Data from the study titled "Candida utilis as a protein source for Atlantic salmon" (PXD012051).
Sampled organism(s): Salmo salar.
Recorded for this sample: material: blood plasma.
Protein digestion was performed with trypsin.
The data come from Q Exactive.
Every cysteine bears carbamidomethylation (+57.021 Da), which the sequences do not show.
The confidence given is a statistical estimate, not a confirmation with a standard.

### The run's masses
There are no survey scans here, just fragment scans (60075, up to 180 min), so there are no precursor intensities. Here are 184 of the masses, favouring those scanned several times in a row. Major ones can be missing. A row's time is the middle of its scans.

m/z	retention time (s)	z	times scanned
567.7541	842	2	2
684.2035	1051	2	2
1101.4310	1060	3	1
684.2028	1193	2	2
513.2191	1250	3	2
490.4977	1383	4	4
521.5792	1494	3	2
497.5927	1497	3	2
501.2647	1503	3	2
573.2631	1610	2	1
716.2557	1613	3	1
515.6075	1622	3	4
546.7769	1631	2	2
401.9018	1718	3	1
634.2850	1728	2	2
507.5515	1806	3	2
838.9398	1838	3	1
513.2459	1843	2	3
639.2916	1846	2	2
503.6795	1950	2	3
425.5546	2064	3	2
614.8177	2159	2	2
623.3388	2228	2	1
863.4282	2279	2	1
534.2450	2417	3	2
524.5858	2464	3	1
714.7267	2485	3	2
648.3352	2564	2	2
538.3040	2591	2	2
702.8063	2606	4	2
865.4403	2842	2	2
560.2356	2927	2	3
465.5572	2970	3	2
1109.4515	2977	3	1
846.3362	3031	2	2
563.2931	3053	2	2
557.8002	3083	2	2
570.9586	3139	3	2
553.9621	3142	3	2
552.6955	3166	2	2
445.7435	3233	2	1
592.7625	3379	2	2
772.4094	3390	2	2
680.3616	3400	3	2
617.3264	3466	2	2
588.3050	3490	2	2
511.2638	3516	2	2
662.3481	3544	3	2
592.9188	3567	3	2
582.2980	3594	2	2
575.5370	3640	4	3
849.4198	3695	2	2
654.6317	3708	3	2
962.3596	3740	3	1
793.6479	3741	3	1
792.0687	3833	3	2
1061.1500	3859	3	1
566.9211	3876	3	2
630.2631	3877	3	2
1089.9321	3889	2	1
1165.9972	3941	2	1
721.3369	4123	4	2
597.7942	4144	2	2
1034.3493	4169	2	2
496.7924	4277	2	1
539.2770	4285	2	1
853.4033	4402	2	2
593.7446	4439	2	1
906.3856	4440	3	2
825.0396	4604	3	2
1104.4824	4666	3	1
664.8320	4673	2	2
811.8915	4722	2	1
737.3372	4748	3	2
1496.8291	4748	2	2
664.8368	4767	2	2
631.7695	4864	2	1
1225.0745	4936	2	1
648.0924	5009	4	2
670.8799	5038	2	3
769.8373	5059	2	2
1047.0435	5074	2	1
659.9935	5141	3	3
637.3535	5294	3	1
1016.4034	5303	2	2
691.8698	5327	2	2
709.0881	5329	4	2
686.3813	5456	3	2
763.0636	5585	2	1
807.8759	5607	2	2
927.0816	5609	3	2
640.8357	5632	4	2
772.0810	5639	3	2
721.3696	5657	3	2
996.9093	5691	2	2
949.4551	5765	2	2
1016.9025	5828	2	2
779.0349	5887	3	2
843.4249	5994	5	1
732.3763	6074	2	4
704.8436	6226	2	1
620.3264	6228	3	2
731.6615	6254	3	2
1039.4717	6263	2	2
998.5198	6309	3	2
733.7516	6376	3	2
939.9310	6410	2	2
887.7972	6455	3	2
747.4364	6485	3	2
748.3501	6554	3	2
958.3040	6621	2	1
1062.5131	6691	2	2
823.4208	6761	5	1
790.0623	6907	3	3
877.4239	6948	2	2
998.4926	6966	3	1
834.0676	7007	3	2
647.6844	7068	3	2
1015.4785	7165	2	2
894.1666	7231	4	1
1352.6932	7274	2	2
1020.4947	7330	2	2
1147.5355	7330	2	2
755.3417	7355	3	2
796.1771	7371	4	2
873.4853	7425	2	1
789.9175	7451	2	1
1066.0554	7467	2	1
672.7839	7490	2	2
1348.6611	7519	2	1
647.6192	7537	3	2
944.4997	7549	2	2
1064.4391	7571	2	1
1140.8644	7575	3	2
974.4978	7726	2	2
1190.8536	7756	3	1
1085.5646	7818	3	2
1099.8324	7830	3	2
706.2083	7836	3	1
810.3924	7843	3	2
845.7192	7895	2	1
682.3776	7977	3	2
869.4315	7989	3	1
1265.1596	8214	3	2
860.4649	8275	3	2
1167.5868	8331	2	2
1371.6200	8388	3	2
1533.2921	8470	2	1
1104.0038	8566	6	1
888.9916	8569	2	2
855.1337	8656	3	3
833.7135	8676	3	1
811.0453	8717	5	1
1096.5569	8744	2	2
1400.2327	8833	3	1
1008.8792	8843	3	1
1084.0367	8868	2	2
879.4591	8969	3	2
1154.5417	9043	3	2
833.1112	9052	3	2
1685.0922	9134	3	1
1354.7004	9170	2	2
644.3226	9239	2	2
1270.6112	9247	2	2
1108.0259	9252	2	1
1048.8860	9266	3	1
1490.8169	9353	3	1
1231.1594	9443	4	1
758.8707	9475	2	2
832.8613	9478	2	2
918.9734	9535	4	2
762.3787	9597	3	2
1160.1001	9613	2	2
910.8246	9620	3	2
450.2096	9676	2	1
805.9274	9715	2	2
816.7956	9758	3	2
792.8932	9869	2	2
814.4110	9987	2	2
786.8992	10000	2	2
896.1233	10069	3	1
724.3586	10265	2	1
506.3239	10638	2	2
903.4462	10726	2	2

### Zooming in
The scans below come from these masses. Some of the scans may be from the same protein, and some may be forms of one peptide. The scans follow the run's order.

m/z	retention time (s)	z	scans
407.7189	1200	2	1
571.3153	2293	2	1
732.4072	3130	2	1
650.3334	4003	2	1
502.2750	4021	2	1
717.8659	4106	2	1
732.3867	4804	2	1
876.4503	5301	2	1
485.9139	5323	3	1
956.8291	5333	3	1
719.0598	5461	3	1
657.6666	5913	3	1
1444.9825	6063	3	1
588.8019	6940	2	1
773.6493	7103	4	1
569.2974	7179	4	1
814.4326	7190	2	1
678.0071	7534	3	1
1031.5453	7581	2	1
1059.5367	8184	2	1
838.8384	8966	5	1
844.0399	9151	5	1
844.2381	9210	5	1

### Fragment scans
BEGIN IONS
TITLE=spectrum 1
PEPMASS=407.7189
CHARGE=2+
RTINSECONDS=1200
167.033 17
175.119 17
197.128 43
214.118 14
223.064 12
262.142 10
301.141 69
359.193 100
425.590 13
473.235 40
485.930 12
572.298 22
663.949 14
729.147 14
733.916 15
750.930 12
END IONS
Annotated peaks: y2 (262.142), y3 (359.193), y4 (473.235), y5 (572.298), VN internal (214.118)
Proposed sequence: EIVNPDK (98%)

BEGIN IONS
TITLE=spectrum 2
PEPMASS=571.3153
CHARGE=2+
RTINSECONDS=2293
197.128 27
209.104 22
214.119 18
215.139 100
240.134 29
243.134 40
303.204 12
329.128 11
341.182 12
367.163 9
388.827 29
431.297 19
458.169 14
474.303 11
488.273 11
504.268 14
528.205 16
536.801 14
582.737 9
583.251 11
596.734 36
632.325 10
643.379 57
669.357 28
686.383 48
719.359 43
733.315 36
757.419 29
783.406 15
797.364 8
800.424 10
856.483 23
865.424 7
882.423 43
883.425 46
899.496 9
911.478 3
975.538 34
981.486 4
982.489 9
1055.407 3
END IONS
Compared with scan 1, the neutral mass is about 327.19 Da heavier. Moved by the same mass: scan 1's y3 to 686.383 (y6 here), y4 to 800.424 (y7 here), y5 to 899.496 (y8 here).
Annotated peaks: y3 (303.204), y4 (474.303), y6 (686.383), y7 (800.424), y8 (899.496), b2 (243.134), y6-NH3 (669.357), y7-NH3 (783.406), a2 (215.139)
Proposed sequence: EIVNPDK[Carbamyl]GVK (90%)

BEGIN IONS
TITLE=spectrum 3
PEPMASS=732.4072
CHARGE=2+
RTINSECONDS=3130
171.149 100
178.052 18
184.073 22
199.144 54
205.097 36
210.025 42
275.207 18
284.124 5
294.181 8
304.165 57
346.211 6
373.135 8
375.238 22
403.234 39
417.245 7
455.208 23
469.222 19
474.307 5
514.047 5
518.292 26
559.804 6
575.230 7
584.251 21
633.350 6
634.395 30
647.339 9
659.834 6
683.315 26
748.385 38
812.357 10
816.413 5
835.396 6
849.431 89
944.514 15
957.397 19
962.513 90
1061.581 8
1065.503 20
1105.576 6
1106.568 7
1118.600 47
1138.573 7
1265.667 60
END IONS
Annotated peaks: y2 (275.207), y4 (518.292), y5 (647.339), y6 (748.385), y7 (849.431), y8 (962.513), y9 (1061.581), y10 (1118.600), y10^2+ (559.804), y11 (1265.667), b2 (199.144), b3 (346.211), b4 (403.234), y8-H2O (944.514), a2 (171.149), a4 (375.238), FG internal (205.097), VFG internal (304.165), ENE internal (373.135), FGVI internal (417.245)
Proposed sequence: VVFGVITTENEKK (99%)

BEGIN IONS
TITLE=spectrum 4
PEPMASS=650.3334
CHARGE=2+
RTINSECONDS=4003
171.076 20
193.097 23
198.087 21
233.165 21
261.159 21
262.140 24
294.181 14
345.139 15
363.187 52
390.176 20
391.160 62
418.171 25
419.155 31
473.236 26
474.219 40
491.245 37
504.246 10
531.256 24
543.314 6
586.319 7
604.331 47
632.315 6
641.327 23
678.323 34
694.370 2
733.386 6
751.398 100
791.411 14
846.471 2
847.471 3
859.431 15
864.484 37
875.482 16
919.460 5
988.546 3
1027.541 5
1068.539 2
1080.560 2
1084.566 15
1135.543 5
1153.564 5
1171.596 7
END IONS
Annotated peaks: y2 (262.140), y3 (363.187), y4 (491.245), y5 (604.331), y6 (751.398), y7 (864.484), y8 (1027.541), y9 (1084.566), y10 (1171.596), y4-H2O (473.236), y4-NH3 (474.219), y5-H2O (586.319), y6-H2O (733.386), y7-H2O (846.471), b2-H2O (198.087), b4-H2O (418.171), b4-NH3 (419.155), b5-H2O (531.256), b6-H2O (678.323), b7-H2O (791.411), b8-H2O (919.460), b10-H2O (1135.543), precursor-H2O^2+ (641.327), IF-CO internal (233.165), IF internal (261.159), QTD internal (345.139)
Proposed sequence: QSGYIFIQTDK (90%); QSGYLFIQTDK (5%)
These differ only by I and L, which have the same mass.

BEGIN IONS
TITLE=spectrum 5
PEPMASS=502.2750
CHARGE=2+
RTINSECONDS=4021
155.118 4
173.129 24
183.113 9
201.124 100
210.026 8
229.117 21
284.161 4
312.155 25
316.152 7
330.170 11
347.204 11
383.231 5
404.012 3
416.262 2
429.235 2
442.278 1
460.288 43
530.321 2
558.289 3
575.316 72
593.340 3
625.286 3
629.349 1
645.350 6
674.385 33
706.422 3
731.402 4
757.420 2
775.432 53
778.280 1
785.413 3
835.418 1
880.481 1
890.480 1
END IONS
Annotated peaks: y3 (347.204), y4 (460.288), y5 (575.316), y6 (674.385), y7 (775.432), b2 (229.117), b3 (330.170), b4 (429.235), y4-H2O (442.278), y5-NH3 (558.289), y7-H2O (757.420), b3-H2O (312.155), a2 (201.124), TVD internal (316.152)
Proposed sequence: DLTVDITAR (99%)

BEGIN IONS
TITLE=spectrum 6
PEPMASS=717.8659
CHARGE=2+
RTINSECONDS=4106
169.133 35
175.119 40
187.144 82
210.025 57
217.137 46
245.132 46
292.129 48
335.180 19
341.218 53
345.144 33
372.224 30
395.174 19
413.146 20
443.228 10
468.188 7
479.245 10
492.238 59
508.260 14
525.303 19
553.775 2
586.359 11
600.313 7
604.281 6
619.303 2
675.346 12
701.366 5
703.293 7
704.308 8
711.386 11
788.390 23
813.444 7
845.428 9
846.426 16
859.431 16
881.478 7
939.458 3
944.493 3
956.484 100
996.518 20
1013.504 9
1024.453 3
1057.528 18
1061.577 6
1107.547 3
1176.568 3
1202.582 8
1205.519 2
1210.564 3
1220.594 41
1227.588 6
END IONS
Annotated peaks: y1 (175.119), y4 (600.313), y5 (701.366), y6 (788.390), y7 (859.431), y8 (956.484), y9 (1057.528), y10 (1220.594), b4 (479.245), y8-NH3 (939.458), y10-H2O (1202.582), a2 (187.144)
Proposed sequence: TIYTPASTVYYR (99%)

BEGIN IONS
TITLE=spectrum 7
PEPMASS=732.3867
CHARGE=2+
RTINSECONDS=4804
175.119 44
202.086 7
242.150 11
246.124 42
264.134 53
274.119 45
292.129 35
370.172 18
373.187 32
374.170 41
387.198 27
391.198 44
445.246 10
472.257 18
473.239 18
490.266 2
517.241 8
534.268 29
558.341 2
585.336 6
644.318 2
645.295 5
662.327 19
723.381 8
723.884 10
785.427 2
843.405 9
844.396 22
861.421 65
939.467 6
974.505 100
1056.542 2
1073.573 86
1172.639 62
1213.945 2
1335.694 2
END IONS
Annotated peaks: y1 (175.119), y3 (387.198), y4 (534.268), y5 (662.327), y7 (861.421), y8 (974.505), y9 (1073.573), y10 (1172.639), y11 (1335.694), b2 (292.129), b3 (391.198), b4 (490.266), y3-NH3 (370.172), y4-NH3 (517.241), y5-H2O (644.318), y5-NH3 (645.295), y7-H2O (843.405), y7-NH3 (844.396), y9-NH3 (1056.542), b2-H2O (274.119), b3-H2O (373.187), b3-NH3 (374.170), b4-H2O (472.257), b4-NH3 (473.239), b5-H2O (585.336), a2 (264.134), precursor-H2O^2+ (723.381), LQ internal (242.150), precursor-H2O^2+ isotope (723.884)
Proposed sequence: QYVVLQAQFPDR (99%)

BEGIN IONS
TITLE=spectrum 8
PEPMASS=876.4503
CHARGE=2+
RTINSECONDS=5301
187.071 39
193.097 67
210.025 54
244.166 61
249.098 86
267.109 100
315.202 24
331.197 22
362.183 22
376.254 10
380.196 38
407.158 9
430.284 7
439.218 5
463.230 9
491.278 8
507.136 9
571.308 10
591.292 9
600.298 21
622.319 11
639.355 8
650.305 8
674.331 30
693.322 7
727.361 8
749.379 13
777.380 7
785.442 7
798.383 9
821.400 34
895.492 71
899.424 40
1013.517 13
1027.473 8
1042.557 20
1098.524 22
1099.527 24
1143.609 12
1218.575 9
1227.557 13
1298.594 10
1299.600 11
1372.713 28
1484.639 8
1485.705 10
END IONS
Annotated peaks: y8 (895.492), y9 (1042.557), y10 (1143.609), y12 (1372.713), b2 (267.109), b3 (380.196), y5-NH3 (571.308), b2-H2O (249.098), b3-H2O (362.183), b4-H2O (463.230), b5-H2O (591.292), b6-NH3 (693.322)
Proposed sequence: EHITQTFPN[Ammonia-loss]INDLVK (20%); EHITQTFPNIN[Ammonia-loss]DLVK (15%)
Localization is not certain.

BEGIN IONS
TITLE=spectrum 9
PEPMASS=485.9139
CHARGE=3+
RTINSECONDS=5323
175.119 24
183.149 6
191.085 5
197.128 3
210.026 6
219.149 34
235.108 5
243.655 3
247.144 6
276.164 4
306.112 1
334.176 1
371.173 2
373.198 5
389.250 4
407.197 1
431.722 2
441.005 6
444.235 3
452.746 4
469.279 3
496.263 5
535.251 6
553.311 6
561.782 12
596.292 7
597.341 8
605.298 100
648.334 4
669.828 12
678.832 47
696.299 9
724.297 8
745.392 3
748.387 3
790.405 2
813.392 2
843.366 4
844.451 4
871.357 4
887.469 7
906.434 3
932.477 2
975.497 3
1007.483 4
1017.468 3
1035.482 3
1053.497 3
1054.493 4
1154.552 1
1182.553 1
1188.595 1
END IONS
Annotated peaks: y1 (175.119), y2 (276.164), y3 (389.250), y4^2+ (243.655), y8^2+ (452.746), y9^2+ (496.263), y10^2+ (561.782), y11^2+ (605.298), y12^2+ (678.832), b2 (247.144), b3 (334.176), y4-NH3 (469.279), y7-NH3 (790.405), y8-NH3^2+ (444.235), y11-H2O^2+ (596.292), y12-H2O^2+ (669.828), a2 (219.149), FS internal (235.108), SMS internal (306.112)
Proposed sequence: VFSMSPGLEPLTR + a sodium ion in place of a proton (+21.982 Da) (site open) (90%)

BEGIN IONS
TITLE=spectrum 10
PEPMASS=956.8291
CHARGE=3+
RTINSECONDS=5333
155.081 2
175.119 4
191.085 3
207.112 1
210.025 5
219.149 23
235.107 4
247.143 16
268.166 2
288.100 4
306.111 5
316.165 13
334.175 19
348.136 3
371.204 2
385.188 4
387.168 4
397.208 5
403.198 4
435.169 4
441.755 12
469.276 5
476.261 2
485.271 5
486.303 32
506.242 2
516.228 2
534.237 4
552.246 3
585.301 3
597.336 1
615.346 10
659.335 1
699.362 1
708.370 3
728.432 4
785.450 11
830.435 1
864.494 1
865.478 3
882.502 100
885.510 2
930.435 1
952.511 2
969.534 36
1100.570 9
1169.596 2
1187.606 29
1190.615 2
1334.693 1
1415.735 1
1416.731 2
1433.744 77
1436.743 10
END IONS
Annotated peaks: y1 (175.119), y4 (486.303), y5 (615.346), y6 (728.432), y7 (785.450), y8 (882.502), y8^2+ (441.755), y9 (969.534), y9^2+ (485.271), y10 (1100.570), y11 (1187.606), y13 (1433.744), y4-NH3 (469.276), y5-H2O (597.336), y8-H2O (864.494), y8-NH3 (865.478), y9-NH3 (952.511), y9-H2O^2+ (476.261), y11-H2O (1169.596), y11-H2O^2+ (585.301), y13-H2O (1415.735), y13-H2O^2+ (708.370), PG internal (155.081), FS-CO internal (207.112), VF-CO internal (219.149), FS internal (235.107), VF internal (247.143), PGL internal (268.166), SMS-H2O internal (288.100), SMS internal (306.111), VFS-H2O internal (316.165), VFS internal (334.175), PGLE internal (397.208), y13-H2O isotope (1416.731)
Proposed sequence: TIYTP[Oxidation]ASTVYYRVFSMSPGLEPLTR as its M+3 isotope (90%)

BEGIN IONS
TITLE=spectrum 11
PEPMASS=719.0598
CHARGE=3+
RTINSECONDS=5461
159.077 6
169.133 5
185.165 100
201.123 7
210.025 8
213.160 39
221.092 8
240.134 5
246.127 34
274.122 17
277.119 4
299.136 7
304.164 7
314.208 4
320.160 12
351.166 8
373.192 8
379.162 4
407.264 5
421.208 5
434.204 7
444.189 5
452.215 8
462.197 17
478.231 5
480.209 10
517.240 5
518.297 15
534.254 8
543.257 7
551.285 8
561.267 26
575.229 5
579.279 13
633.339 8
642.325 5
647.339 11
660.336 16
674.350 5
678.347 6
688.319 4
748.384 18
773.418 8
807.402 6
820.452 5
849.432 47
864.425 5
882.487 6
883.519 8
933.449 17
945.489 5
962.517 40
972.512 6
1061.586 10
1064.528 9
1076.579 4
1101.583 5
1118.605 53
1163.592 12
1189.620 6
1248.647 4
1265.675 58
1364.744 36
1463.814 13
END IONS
Relative to scan 3, this peptide measures about 691.36 Da heavier. Recurring here: that scan's y4, y5, y6, y7, y8, y9, y10 and y11.
Annotated peaks: y4 (518.297), y5 (647.339), y6 (748.384), y7 (849.432), y8 (962.517), y9 (1061.586), y10 (1118.605), y11 (1265.675), y11^2+ (633.339), y12 (1364.744), y13 (1463.814), b2 (213.160), b3 (314.208), y8-NH3 (945.489), y10-NH3 (1101.583), y11-NH3 (1248.647), b7-H2O (674.350), b8-H2O (773.418), b11-H2O (1076.579), a2 (185.165), TG internal (159.077), VT internal (201.123), GY internal (221.092), VFG internal (304.164), GYV internal (320.160), GTGY internal (379.162), TGYV internal (421.208)
Proposed sequence: IVTGTGYVVFGVITTENEKK (99%)

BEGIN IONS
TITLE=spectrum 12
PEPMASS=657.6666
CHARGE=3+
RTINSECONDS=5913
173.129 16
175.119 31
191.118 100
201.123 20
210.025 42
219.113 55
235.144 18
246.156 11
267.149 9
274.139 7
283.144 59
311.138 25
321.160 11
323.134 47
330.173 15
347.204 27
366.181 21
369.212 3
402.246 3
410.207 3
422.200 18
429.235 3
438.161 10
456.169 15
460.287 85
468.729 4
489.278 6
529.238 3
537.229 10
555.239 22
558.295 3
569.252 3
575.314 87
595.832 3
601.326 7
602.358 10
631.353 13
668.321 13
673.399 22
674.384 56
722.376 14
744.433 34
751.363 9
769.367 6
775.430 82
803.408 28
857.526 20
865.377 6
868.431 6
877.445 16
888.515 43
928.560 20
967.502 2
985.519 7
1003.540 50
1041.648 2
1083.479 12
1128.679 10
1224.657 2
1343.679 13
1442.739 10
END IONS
Annotated peaks: y1 (175.119), y2 (246.156), y3 (347.204), y4 (460.287), y5 (575.314), y6 (674.384), y7 (775.430), y8 (888.515), y9 (1003.540), y12 (1343.679), y13 (1442.739), y14^2+ (803.408), b2 (219.113), b3 (366.181), b9 (1083.479), y3-NH3 (330.173), y15-NH3^2+ (868.431), a2 (191.118), TV-CO internal (173.129), TV internal (201.123), FY-CO internal (283.144), FY internal (311.138), FYV internal (410.207), DLTV internal (429.235), D[Dehydrated]DKD internal (456.169)
Proposed sequence: AFFYVD[Dehydrated]DKDLTVDITAR (40%); AFFYVDD[Dehydrated]KDLTVDITAR (40%); AFFYVDDKD[Dehydrated]LTVDITAR (5%)
Localization is not certain.

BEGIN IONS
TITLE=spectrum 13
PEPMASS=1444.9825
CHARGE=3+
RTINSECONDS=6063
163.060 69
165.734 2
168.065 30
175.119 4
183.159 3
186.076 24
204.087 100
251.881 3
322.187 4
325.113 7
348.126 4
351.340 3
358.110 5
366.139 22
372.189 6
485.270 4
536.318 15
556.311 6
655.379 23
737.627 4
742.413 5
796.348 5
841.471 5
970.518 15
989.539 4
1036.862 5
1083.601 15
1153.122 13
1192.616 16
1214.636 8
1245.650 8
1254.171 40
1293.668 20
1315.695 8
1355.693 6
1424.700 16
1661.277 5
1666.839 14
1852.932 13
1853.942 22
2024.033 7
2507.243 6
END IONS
Annotated peaks: y1 (175.119), y2 (322.187), y4 (536.318), y8 (989.539), b3 (372.189), b4 (485.270), b5 (556.311), b6 (655.379), b7 (742.413), b8 (841.471), b9 (970.518), b10 (1083.601), b11 (1214.636), b12 (1315.695), b17-NH3 (1852.932), HexNAc-2H2O (168.065), HexNAc-H2O (186.076), HexNAc (204.087), HexHexNAc (366.139), Y1^2+ (1254.171), Y2^2+ (1355.693), b17-NH3 isotope (1853.942)
Proposed sequence: NKEIAVSVEIMTPEN[Glycan:HexNAc2Hex10]ITIFR as its M+2 isotope (90%)

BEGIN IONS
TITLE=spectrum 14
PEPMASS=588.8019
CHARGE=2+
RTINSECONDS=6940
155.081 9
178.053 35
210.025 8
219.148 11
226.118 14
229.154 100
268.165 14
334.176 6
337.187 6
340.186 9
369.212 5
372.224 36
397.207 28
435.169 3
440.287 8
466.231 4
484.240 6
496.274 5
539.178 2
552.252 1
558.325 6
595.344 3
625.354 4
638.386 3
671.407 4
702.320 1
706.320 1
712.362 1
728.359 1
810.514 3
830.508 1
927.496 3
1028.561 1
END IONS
Annotated peaks: y2 (229.154), y6 (625.354), b3 (334.176), b5 (552.252), b7 (706.320), y3-H2O (340.186), a2 (219.148), PGL internal (268.165), PGLE internal (397.207)
Proposed sequence: VFSMSPGLEPL (75%)

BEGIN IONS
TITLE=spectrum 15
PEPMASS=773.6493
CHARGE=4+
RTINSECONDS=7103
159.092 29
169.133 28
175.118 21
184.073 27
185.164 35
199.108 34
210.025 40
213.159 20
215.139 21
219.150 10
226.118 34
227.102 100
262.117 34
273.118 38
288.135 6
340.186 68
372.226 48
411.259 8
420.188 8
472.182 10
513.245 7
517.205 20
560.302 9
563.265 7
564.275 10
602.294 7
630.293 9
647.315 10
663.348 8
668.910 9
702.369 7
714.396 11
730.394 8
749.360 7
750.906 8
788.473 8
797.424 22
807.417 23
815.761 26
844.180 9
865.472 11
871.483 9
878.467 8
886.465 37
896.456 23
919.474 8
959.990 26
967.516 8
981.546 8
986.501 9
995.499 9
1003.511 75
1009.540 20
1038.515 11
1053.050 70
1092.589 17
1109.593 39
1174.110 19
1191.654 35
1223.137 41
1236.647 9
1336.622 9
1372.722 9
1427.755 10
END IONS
Annotated peaks: y3 (372.226), y5 (560.302), y9 (1092.589), y10 (1191.654), y12 (1427.755), y12^2+ (714.396), y13^2+ (807.417), y15^2+ (886.465), y16^2+ (959.990), y17^2+ (1003.511), y18^2+ (1053.050), y18^3+ (702.369), y19^2+ (1109.593), y20^2+ (1174.110), b3 (273.118), b4 (420.188), b6 (647.315), b9 (986.501), b5-NH3 (517.205), b6-NH3 (630.293), IV-CO internal (185.164), TP internal (199.108), IV internal (213.159), PQ internal (226.118), PE internal (227.102), FN internal (262.117), TW internal (288.135), LPE internal (340.186), imm(W) (159.092)
Proposed sequence: SGQFNLPEIVSFGTWHVVTRFQSTPQK as its M+1 isotope (98%)

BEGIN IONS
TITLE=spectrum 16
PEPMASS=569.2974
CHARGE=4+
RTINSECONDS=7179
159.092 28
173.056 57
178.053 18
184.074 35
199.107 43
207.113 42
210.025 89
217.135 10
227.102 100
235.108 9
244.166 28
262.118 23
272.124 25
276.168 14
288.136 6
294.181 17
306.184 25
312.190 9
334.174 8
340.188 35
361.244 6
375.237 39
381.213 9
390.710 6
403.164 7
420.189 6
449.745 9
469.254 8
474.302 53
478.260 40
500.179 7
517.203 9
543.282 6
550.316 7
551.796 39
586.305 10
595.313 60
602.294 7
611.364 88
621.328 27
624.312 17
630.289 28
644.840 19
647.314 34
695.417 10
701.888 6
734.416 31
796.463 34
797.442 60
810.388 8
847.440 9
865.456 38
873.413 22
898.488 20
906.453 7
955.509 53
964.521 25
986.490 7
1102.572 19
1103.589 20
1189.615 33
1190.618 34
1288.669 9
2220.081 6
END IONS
Annotated peaks: y2 (276.168), y3 (375.237), y4 (474.302), y5 (611.364), y5^2+ (306.184), y6 (797.442), y7 (898.488), y7^2+ (449.745), y8 (955.509), y8^2+ (478.260), y9 (1102.572), y9^2+ (551.796), y10 (1189.615), y10^2+ (595.313), y11 (1288.669), y11^2+ (644.840), y14^3+ (543.282), b4 (420.189), b6 (647.314), b8 (873.413), b9 (986.490), y6-NH3^2+ (390.710), y8-H2O^2+ (469.254), y10-H2O^2+ (586.305), b4-NH3 (403.164), b5-NH3 (517.203), b6-NH3 (630.289), PE-CO internal (199.107), SF-CO internal (207.113), PE internal (227.102), SF internal (235.108), FN internal (262.118), TW internal (288.136), VSF internal (334.174), LPE internal (340.188), imm(W) (159.092), y10 isotope (1190.618)
Proposed sequence: SGQFNLPEIVSFGTWHVVTR (99%)

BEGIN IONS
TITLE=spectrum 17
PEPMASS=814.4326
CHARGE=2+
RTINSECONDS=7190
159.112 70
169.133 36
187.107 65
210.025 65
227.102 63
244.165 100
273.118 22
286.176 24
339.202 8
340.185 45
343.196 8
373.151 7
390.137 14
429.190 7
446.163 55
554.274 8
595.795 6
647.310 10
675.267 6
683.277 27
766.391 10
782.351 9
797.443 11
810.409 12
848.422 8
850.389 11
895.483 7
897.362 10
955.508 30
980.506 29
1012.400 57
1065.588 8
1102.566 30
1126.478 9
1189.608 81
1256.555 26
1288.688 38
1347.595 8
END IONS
Compared with scan 16, the neutral mass is about 646.31 Da lighter. The peaks in common include that scan's y6, y8, y9, y10 and y11. Shifted by that mass: scan 16's b8 to 227.102 (b2 here), b9 to 340.185 (b3 here).
Annotated peaks: y6 (797.443), y8 (955.508), y9 (1102.566), y10 (1189.608), y11 (1288.688), b2 (227.102), b3 (340.185)
Proposed sequence: PEIVSFGTWHVVTR (90%)

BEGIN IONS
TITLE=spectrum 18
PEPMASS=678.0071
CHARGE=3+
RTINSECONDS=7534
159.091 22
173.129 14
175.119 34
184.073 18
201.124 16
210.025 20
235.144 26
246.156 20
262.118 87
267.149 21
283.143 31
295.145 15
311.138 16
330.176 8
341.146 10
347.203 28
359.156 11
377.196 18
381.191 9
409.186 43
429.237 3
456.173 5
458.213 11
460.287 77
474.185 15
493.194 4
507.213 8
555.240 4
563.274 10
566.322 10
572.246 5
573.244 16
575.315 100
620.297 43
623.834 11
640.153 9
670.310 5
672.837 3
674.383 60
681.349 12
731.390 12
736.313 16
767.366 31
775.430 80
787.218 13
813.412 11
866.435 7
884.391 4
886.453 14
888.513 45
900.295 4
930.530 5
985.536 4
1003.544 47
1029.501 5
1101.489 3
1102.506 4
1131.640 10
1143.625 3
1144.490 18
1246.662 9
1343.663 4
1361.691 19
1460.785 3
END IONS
Compared with scan 5, the neutral mass is about 1028.46 Da heavier. Recurring here: that scan's y3, y4, y5, y6 and y7.
Annotated peaks: y1 (175.119), y2 (246.156), y3 (347.203), y4 (460.287), y5 (575.315), y6 (674.383), y7 (775.430), y8 (888.513), y9 (1003.544), y10 (1131.640), y10^2+ (566.322), y11 (1246.662), y11^2+ (623.834), y12 (1361.691), y12^2+ (681.349), b2 (262.118), b3 (409.186), b4 (572.246), b9 (1144.490), y3-NH3 (330.176), y9-H2O (985.536), y12-NH3^2+ (672.837), a3 (381.191), TV-CO internal (173.129), TV internal (201.124), FF-CO internal (267.149), FY-CO internal (283.143), FF internal (295.145), FY internal (311.138), DDK internal (359.156), DLTV internal (429.237), DDKD internal (474.185), YVDD internal (493.194)
Proposed sequence: [Carbamyl]-AFFYVDDKDLTVDITAR (90%)

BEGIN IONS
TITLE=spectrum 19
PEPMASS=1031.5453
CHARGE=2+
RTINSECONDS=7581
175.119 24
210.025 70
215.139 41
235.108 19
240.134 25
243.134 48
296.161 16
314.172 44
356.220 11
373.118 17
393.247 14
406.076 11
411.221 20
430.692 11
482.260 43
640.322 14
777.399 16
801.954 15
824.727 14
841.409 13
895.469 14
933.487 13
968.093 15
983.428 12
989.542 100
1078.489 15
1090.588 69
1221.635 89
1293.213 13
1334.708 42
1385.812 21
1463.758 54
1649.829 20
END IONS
Annotated peaks: y1 (175.119), y8 (989.542), y9 (1090.588), y10 (1221.635), y11 (1334.708), y12 (1463.758), b2 (243.134), b3 (314.172), b3-H2O (296.161), b5-H2O (482.260), a2 (215.139)
Proposed sequence: EIAVSVEIMTPENITIFR (99%)

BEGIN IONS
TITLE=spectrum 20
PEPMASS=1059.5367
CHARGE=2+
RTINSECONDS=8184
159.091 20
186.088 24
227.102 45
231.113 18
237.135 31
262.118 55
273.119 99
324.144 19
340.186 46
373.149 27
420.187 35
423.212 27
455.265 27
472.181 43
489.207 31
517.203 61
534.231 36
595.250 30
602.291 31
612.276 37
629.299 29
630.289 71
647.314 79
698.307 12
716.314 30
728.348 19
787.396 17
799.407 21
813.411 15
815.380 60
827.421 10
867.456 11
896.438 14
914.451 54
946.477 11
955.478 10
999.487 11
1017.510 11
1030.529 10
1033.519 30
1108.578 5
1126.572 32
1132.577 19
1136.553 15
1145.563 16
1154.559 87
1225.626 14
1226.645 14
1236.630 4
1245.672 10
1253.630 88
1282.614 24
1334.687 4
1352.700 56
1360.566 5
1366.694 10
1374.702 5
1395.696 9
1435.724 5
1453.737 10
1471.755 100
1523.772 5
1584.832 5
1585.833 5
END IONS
Against scan 16, this peptide measures about 156.10 Da lighter. Recurring here: scan 16's b4 and b6. Moved by the same mass: scan 16's y5 to 455.265 (y4 here), y8 to 799.407 (y7 here), y9 to 946.477 (y8 here), y11 to 1132.577 (y10 here).
Annotated peaks: y4 (455.265), y7 (799.407), y8 (946.477), y10 (1132.577), y11 (1245.672), y12 (1374.702), y13 (1471.755), y14 (1584.832), b3 (273.119), b4 (420.187), b5 (534.231), b6 (647.314), y13-H2O (1453.737), b5-NH3 (517.203), b6-H2O (629.299), b6-NH3 (630.289), LPE internal (340.186), WHV internal (423.212), imm(W) (159.091), y14 isotope (1585.833)
Proposed sequence: SGQFNLPEIVSFGTWHVVT (99%)

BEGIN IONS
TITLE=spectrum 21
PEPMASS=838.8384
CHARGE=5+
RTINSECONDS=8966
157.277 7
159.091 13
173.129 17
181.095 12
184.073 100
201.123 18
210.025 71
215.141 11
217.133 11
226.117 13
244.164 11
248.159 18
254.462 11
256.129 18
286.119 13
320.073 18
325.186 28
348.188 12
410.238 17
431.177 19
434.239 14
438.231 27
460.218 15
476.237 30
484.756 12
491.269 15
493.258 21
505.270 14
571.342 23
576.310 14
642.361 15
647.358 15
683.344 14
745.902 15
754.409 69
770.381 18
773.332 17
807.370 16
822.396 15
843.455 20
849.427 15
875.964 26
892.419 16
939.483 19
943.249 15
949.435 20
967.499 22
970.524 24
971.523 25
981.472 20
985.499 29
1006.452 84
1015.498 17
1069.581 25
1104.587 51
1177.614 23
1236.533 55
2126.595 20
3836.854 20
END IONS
Annotated peaks: y4 (476.237), y8 (892.419), y9 (949.435), y10 (1006.452), y12 (1236.533), b8 (985.499), b8^2+ (493.258), b15^2+ (875.964), b20^2+ (1177.614), b4-NH3 (491.269), b8-H2O (967.499), PNI internal (325.186), TFPN internal (460.218)
Proposed sequence: KEHITQTFPNINDLVKQSIFISVSVLTEGGGEMVEAEK as its M+2 isotope (30%); KEHITQTFPNIN[Deamidated]DLVKQSIFISVSVLTEGGGEMVEAEK as its M+1 isotope (15%); KEHITQTFPN[Deamidated]INDLVKQSIFISVSVLTEGGGEMVEAEK as its M+1 isotope (10%)
A deamidated peptide is hard to tell from a heavier isotope of the unmodified one.

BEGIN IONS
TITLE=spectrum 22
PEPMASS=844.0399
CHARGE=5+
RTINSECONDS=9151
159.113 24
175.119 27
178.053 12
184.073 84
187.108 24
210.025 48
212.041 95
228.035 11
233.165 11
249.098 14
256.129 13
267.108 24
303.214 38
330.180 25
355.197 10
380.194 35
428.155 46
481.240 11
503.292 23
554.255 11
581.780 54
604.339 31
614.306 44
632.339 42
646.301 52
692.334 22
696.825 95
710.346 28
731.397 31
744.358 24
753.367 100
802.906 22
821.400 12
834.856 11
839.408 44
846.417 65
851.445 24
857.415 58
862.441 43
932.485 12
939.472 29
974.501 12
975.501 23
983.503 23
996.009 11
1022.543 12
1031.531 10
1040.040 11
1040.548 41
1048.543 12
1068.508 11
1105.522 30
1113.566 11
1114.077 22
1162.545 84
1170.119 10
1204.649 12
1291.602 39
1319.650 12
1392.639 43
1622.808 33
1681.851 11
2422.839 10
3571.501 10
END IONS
Annotated peaks: y1 (175.119), y2 (303.214), y4 (503.292), y5 (632.339), y6 (731.397), y7 (862.441), y10 (1105.522), y11 (1162.545), y11^2+ (581.780), y12 (1291.602), y12^2+ (646.301), y13 (1392.639), y13^2+ (696.825), y14^2+ (753.367), y15^2+ (802.906), y16^2+ (846.417), y18^2+ (939.472), y19^2+ (996.009), y27^3+ (974.501), b2 (267.108), b3 (380.194), b4 (481.240), b6 (710.346), b7 (857.415), b9 (1068.508), b14 (1622.808), b17^2+ (983.503), b18^2+ (1040.040), b20^2+ (1170.119), y14-H2O^2+ (744.358), b2-H2O (249.098), b6-H2O (692.334), b7-H2O (839.408), b18-NH3^2+ (1031.531), SV-CO internal (159.113), SV internal (187.108), PNIND internal (554.255)
Proposed sequence: EHITQTFPNINDLVKQSIFISVSVLTEGGGEMVEAEKR (99%)

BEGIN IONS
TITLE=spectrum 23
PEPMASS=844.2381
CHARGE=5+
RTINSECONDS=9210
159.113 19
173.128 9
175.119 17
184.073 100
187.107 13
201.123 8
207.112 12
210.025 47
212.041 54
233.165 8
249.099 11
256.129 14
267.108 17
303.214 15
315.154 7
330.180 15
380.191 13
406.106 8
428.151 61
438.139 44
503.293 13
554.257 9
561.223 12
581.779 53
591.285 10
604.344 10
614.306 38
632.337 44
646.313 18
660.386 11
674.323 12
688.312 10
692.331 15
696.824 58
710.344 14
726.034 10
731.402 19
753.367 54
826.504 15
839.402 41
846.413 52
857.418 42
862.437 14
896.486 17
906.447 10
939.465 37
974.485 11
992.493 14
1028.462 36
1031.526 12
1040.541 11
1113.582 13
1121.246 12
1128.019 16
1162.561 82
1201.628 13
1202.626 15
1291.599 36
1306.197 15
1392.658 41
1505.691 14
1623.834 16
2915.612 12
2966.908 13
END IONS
Annotated peaks: y1 (175.119), y2 (303.214), y4 (503.293), y5 (632.337), y6 (731.402), y7 (862.437), y11 (1162.561), y11^2+ (581.779), y12 (1291.599), y12^2+ (646.313), y13 (1392.658), y13^2+ (696.824), y14^2+ (753.367), y16^2+ (846.413), y18^2+ (939.465), b2 (267.108), b3 (380.191), b6 (710.344), b7 (857.418), b19^2+ (1113.582), y13-NH3^2+ (688.312), b2-H2O (249.099), b5-H2O (591.285), b6-H2O (692.331), b7-H2O (839.402), b17-H2O^2+ (974.485), b18-NH3^2+ (1031.526), SV-CO internal (159.113), SI-CO internal (173.128), SV internal (187.107), SI internal (201.123), PNIND internal (554.257)
Proposed sequence: EHITQTFPNINDLVKQSIFISVSVLTEGGGEMVEAEKR as its M+1 isotope (85%)

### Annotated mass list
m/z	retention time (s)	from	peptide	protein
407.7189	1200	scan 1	EIVNPDK	Complement C3 (A0A1S3QRL5)
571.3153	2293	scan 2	EIVNPDK[Carbamyl]GVK	Complement C3 (A0A1S3QRL5)
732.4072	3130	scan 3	VVFGVITTENEKK	Complement C3 (A0A1S3QRL5)
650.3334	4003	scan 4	QSGYIFIQTDK	Complement C3 (A0A1S3QRL5)
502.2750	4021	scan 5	DLTVDITAR	Complement C3 (A0A1S3QRL5)
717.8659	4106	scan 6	TIYTPASTVYYR	Complement C3 (A0A1S3QRL5)
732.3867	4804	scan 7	QYVVLQAQFPDR	Complement C3 (A0A1S3QRL5)
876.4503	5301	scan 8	EHITQTFPN[Ammonia-loss]INDLVK (only a guess)	Complement C3 (A0A1S3QRL5), if the peptide is right
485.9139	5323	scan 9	VFSMSPGLEPLTR plus a sodium ion in place of a proton (+21.982 Da), site not determined	Complement C3 (A0A1S3QRL5)
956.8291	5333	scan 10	TIYTP[Oxidation]ASTVYYRVFSMSPGLEPLTR as its M+3 isotope	Complement C3 (A0A1S3QRL5)
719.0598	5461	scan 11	IVTGTGYVVFGVITTENEKK	Complement C3 (A0A1S3QRL5)
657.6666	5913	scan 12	AFFYVD[Dehydrated]DKDLTVDITAR (site uncertain)	Complement C3 (A0A1S3QRL5)
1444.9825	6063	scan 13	NKEIAVSVEIMTPEN[Glycan:HexNAc2Hex10]ITIFR as its M+2 isotope	Complement C3 (A0A1S3QRL5)
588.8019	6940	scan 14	VFSMSPGLEPL (uncertain)	Complement C3 (A0A1S3QRL5), if the peptide is right
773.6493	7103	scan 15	SGQFNLPEIVSFGTWHVVTRFQSTPQK as its M+1 isotope	Complement C3 (A0A1S3QRL5)
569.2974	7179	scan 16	SGQFNLPEIVSFGTWHVVTR	Complement C3 (A0A1S3QRL5)
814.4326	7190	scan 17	PEIVSFGTWHVVTR	Complement C3 (A0A1S3QRL5)
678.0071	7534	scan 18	[Carbamyl]-AFFYVDDKDLTVDITAR	Complement C3 (A0A1S3QRL5)
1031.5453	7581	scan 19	EIAVSVEIMTPENITIFR	Complement C3 (A0A1S3QRL5)
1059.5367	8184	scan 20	SGQFNLPEIVSFGTWHVVT	Complement C3 (A0A1S3QRL5)
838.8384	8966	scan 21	KEHITQTFPNINDLVKQSIFISVSVLTEGGGEMVEAEK as its M+2 isotope (only a guess)	Complement C3 (A0A1S3QRL5), if the peptide is right
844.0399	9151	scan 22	EHITQTFPNINDLVKQSIFISVSVLTEGGGEMVEAEKR	Complement C3 (A0A1S3QRL5)
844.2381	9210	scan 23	EHITQTFPNINDLVKQSIFISVSVLTEGGGEMVEAEKR as its M+1 isotope	Complement C3 (A0A1S3QRL5)

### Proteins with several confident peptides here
- Scans 1, 2, 3, 4, 5, 6, 7, 9, 10, 11, 12, 13, 15, 16, 17, 18, 19, 20, 22 and 23: 18 peptides of Complement C3 (LOC106595495, A0A1S3QRL5). These scans cover residues 107-118, 129-164, 175-231, 256-272, 278-297 and 320-357 of its 1664 residues. Scans 8, 14 and 21 may belong here too.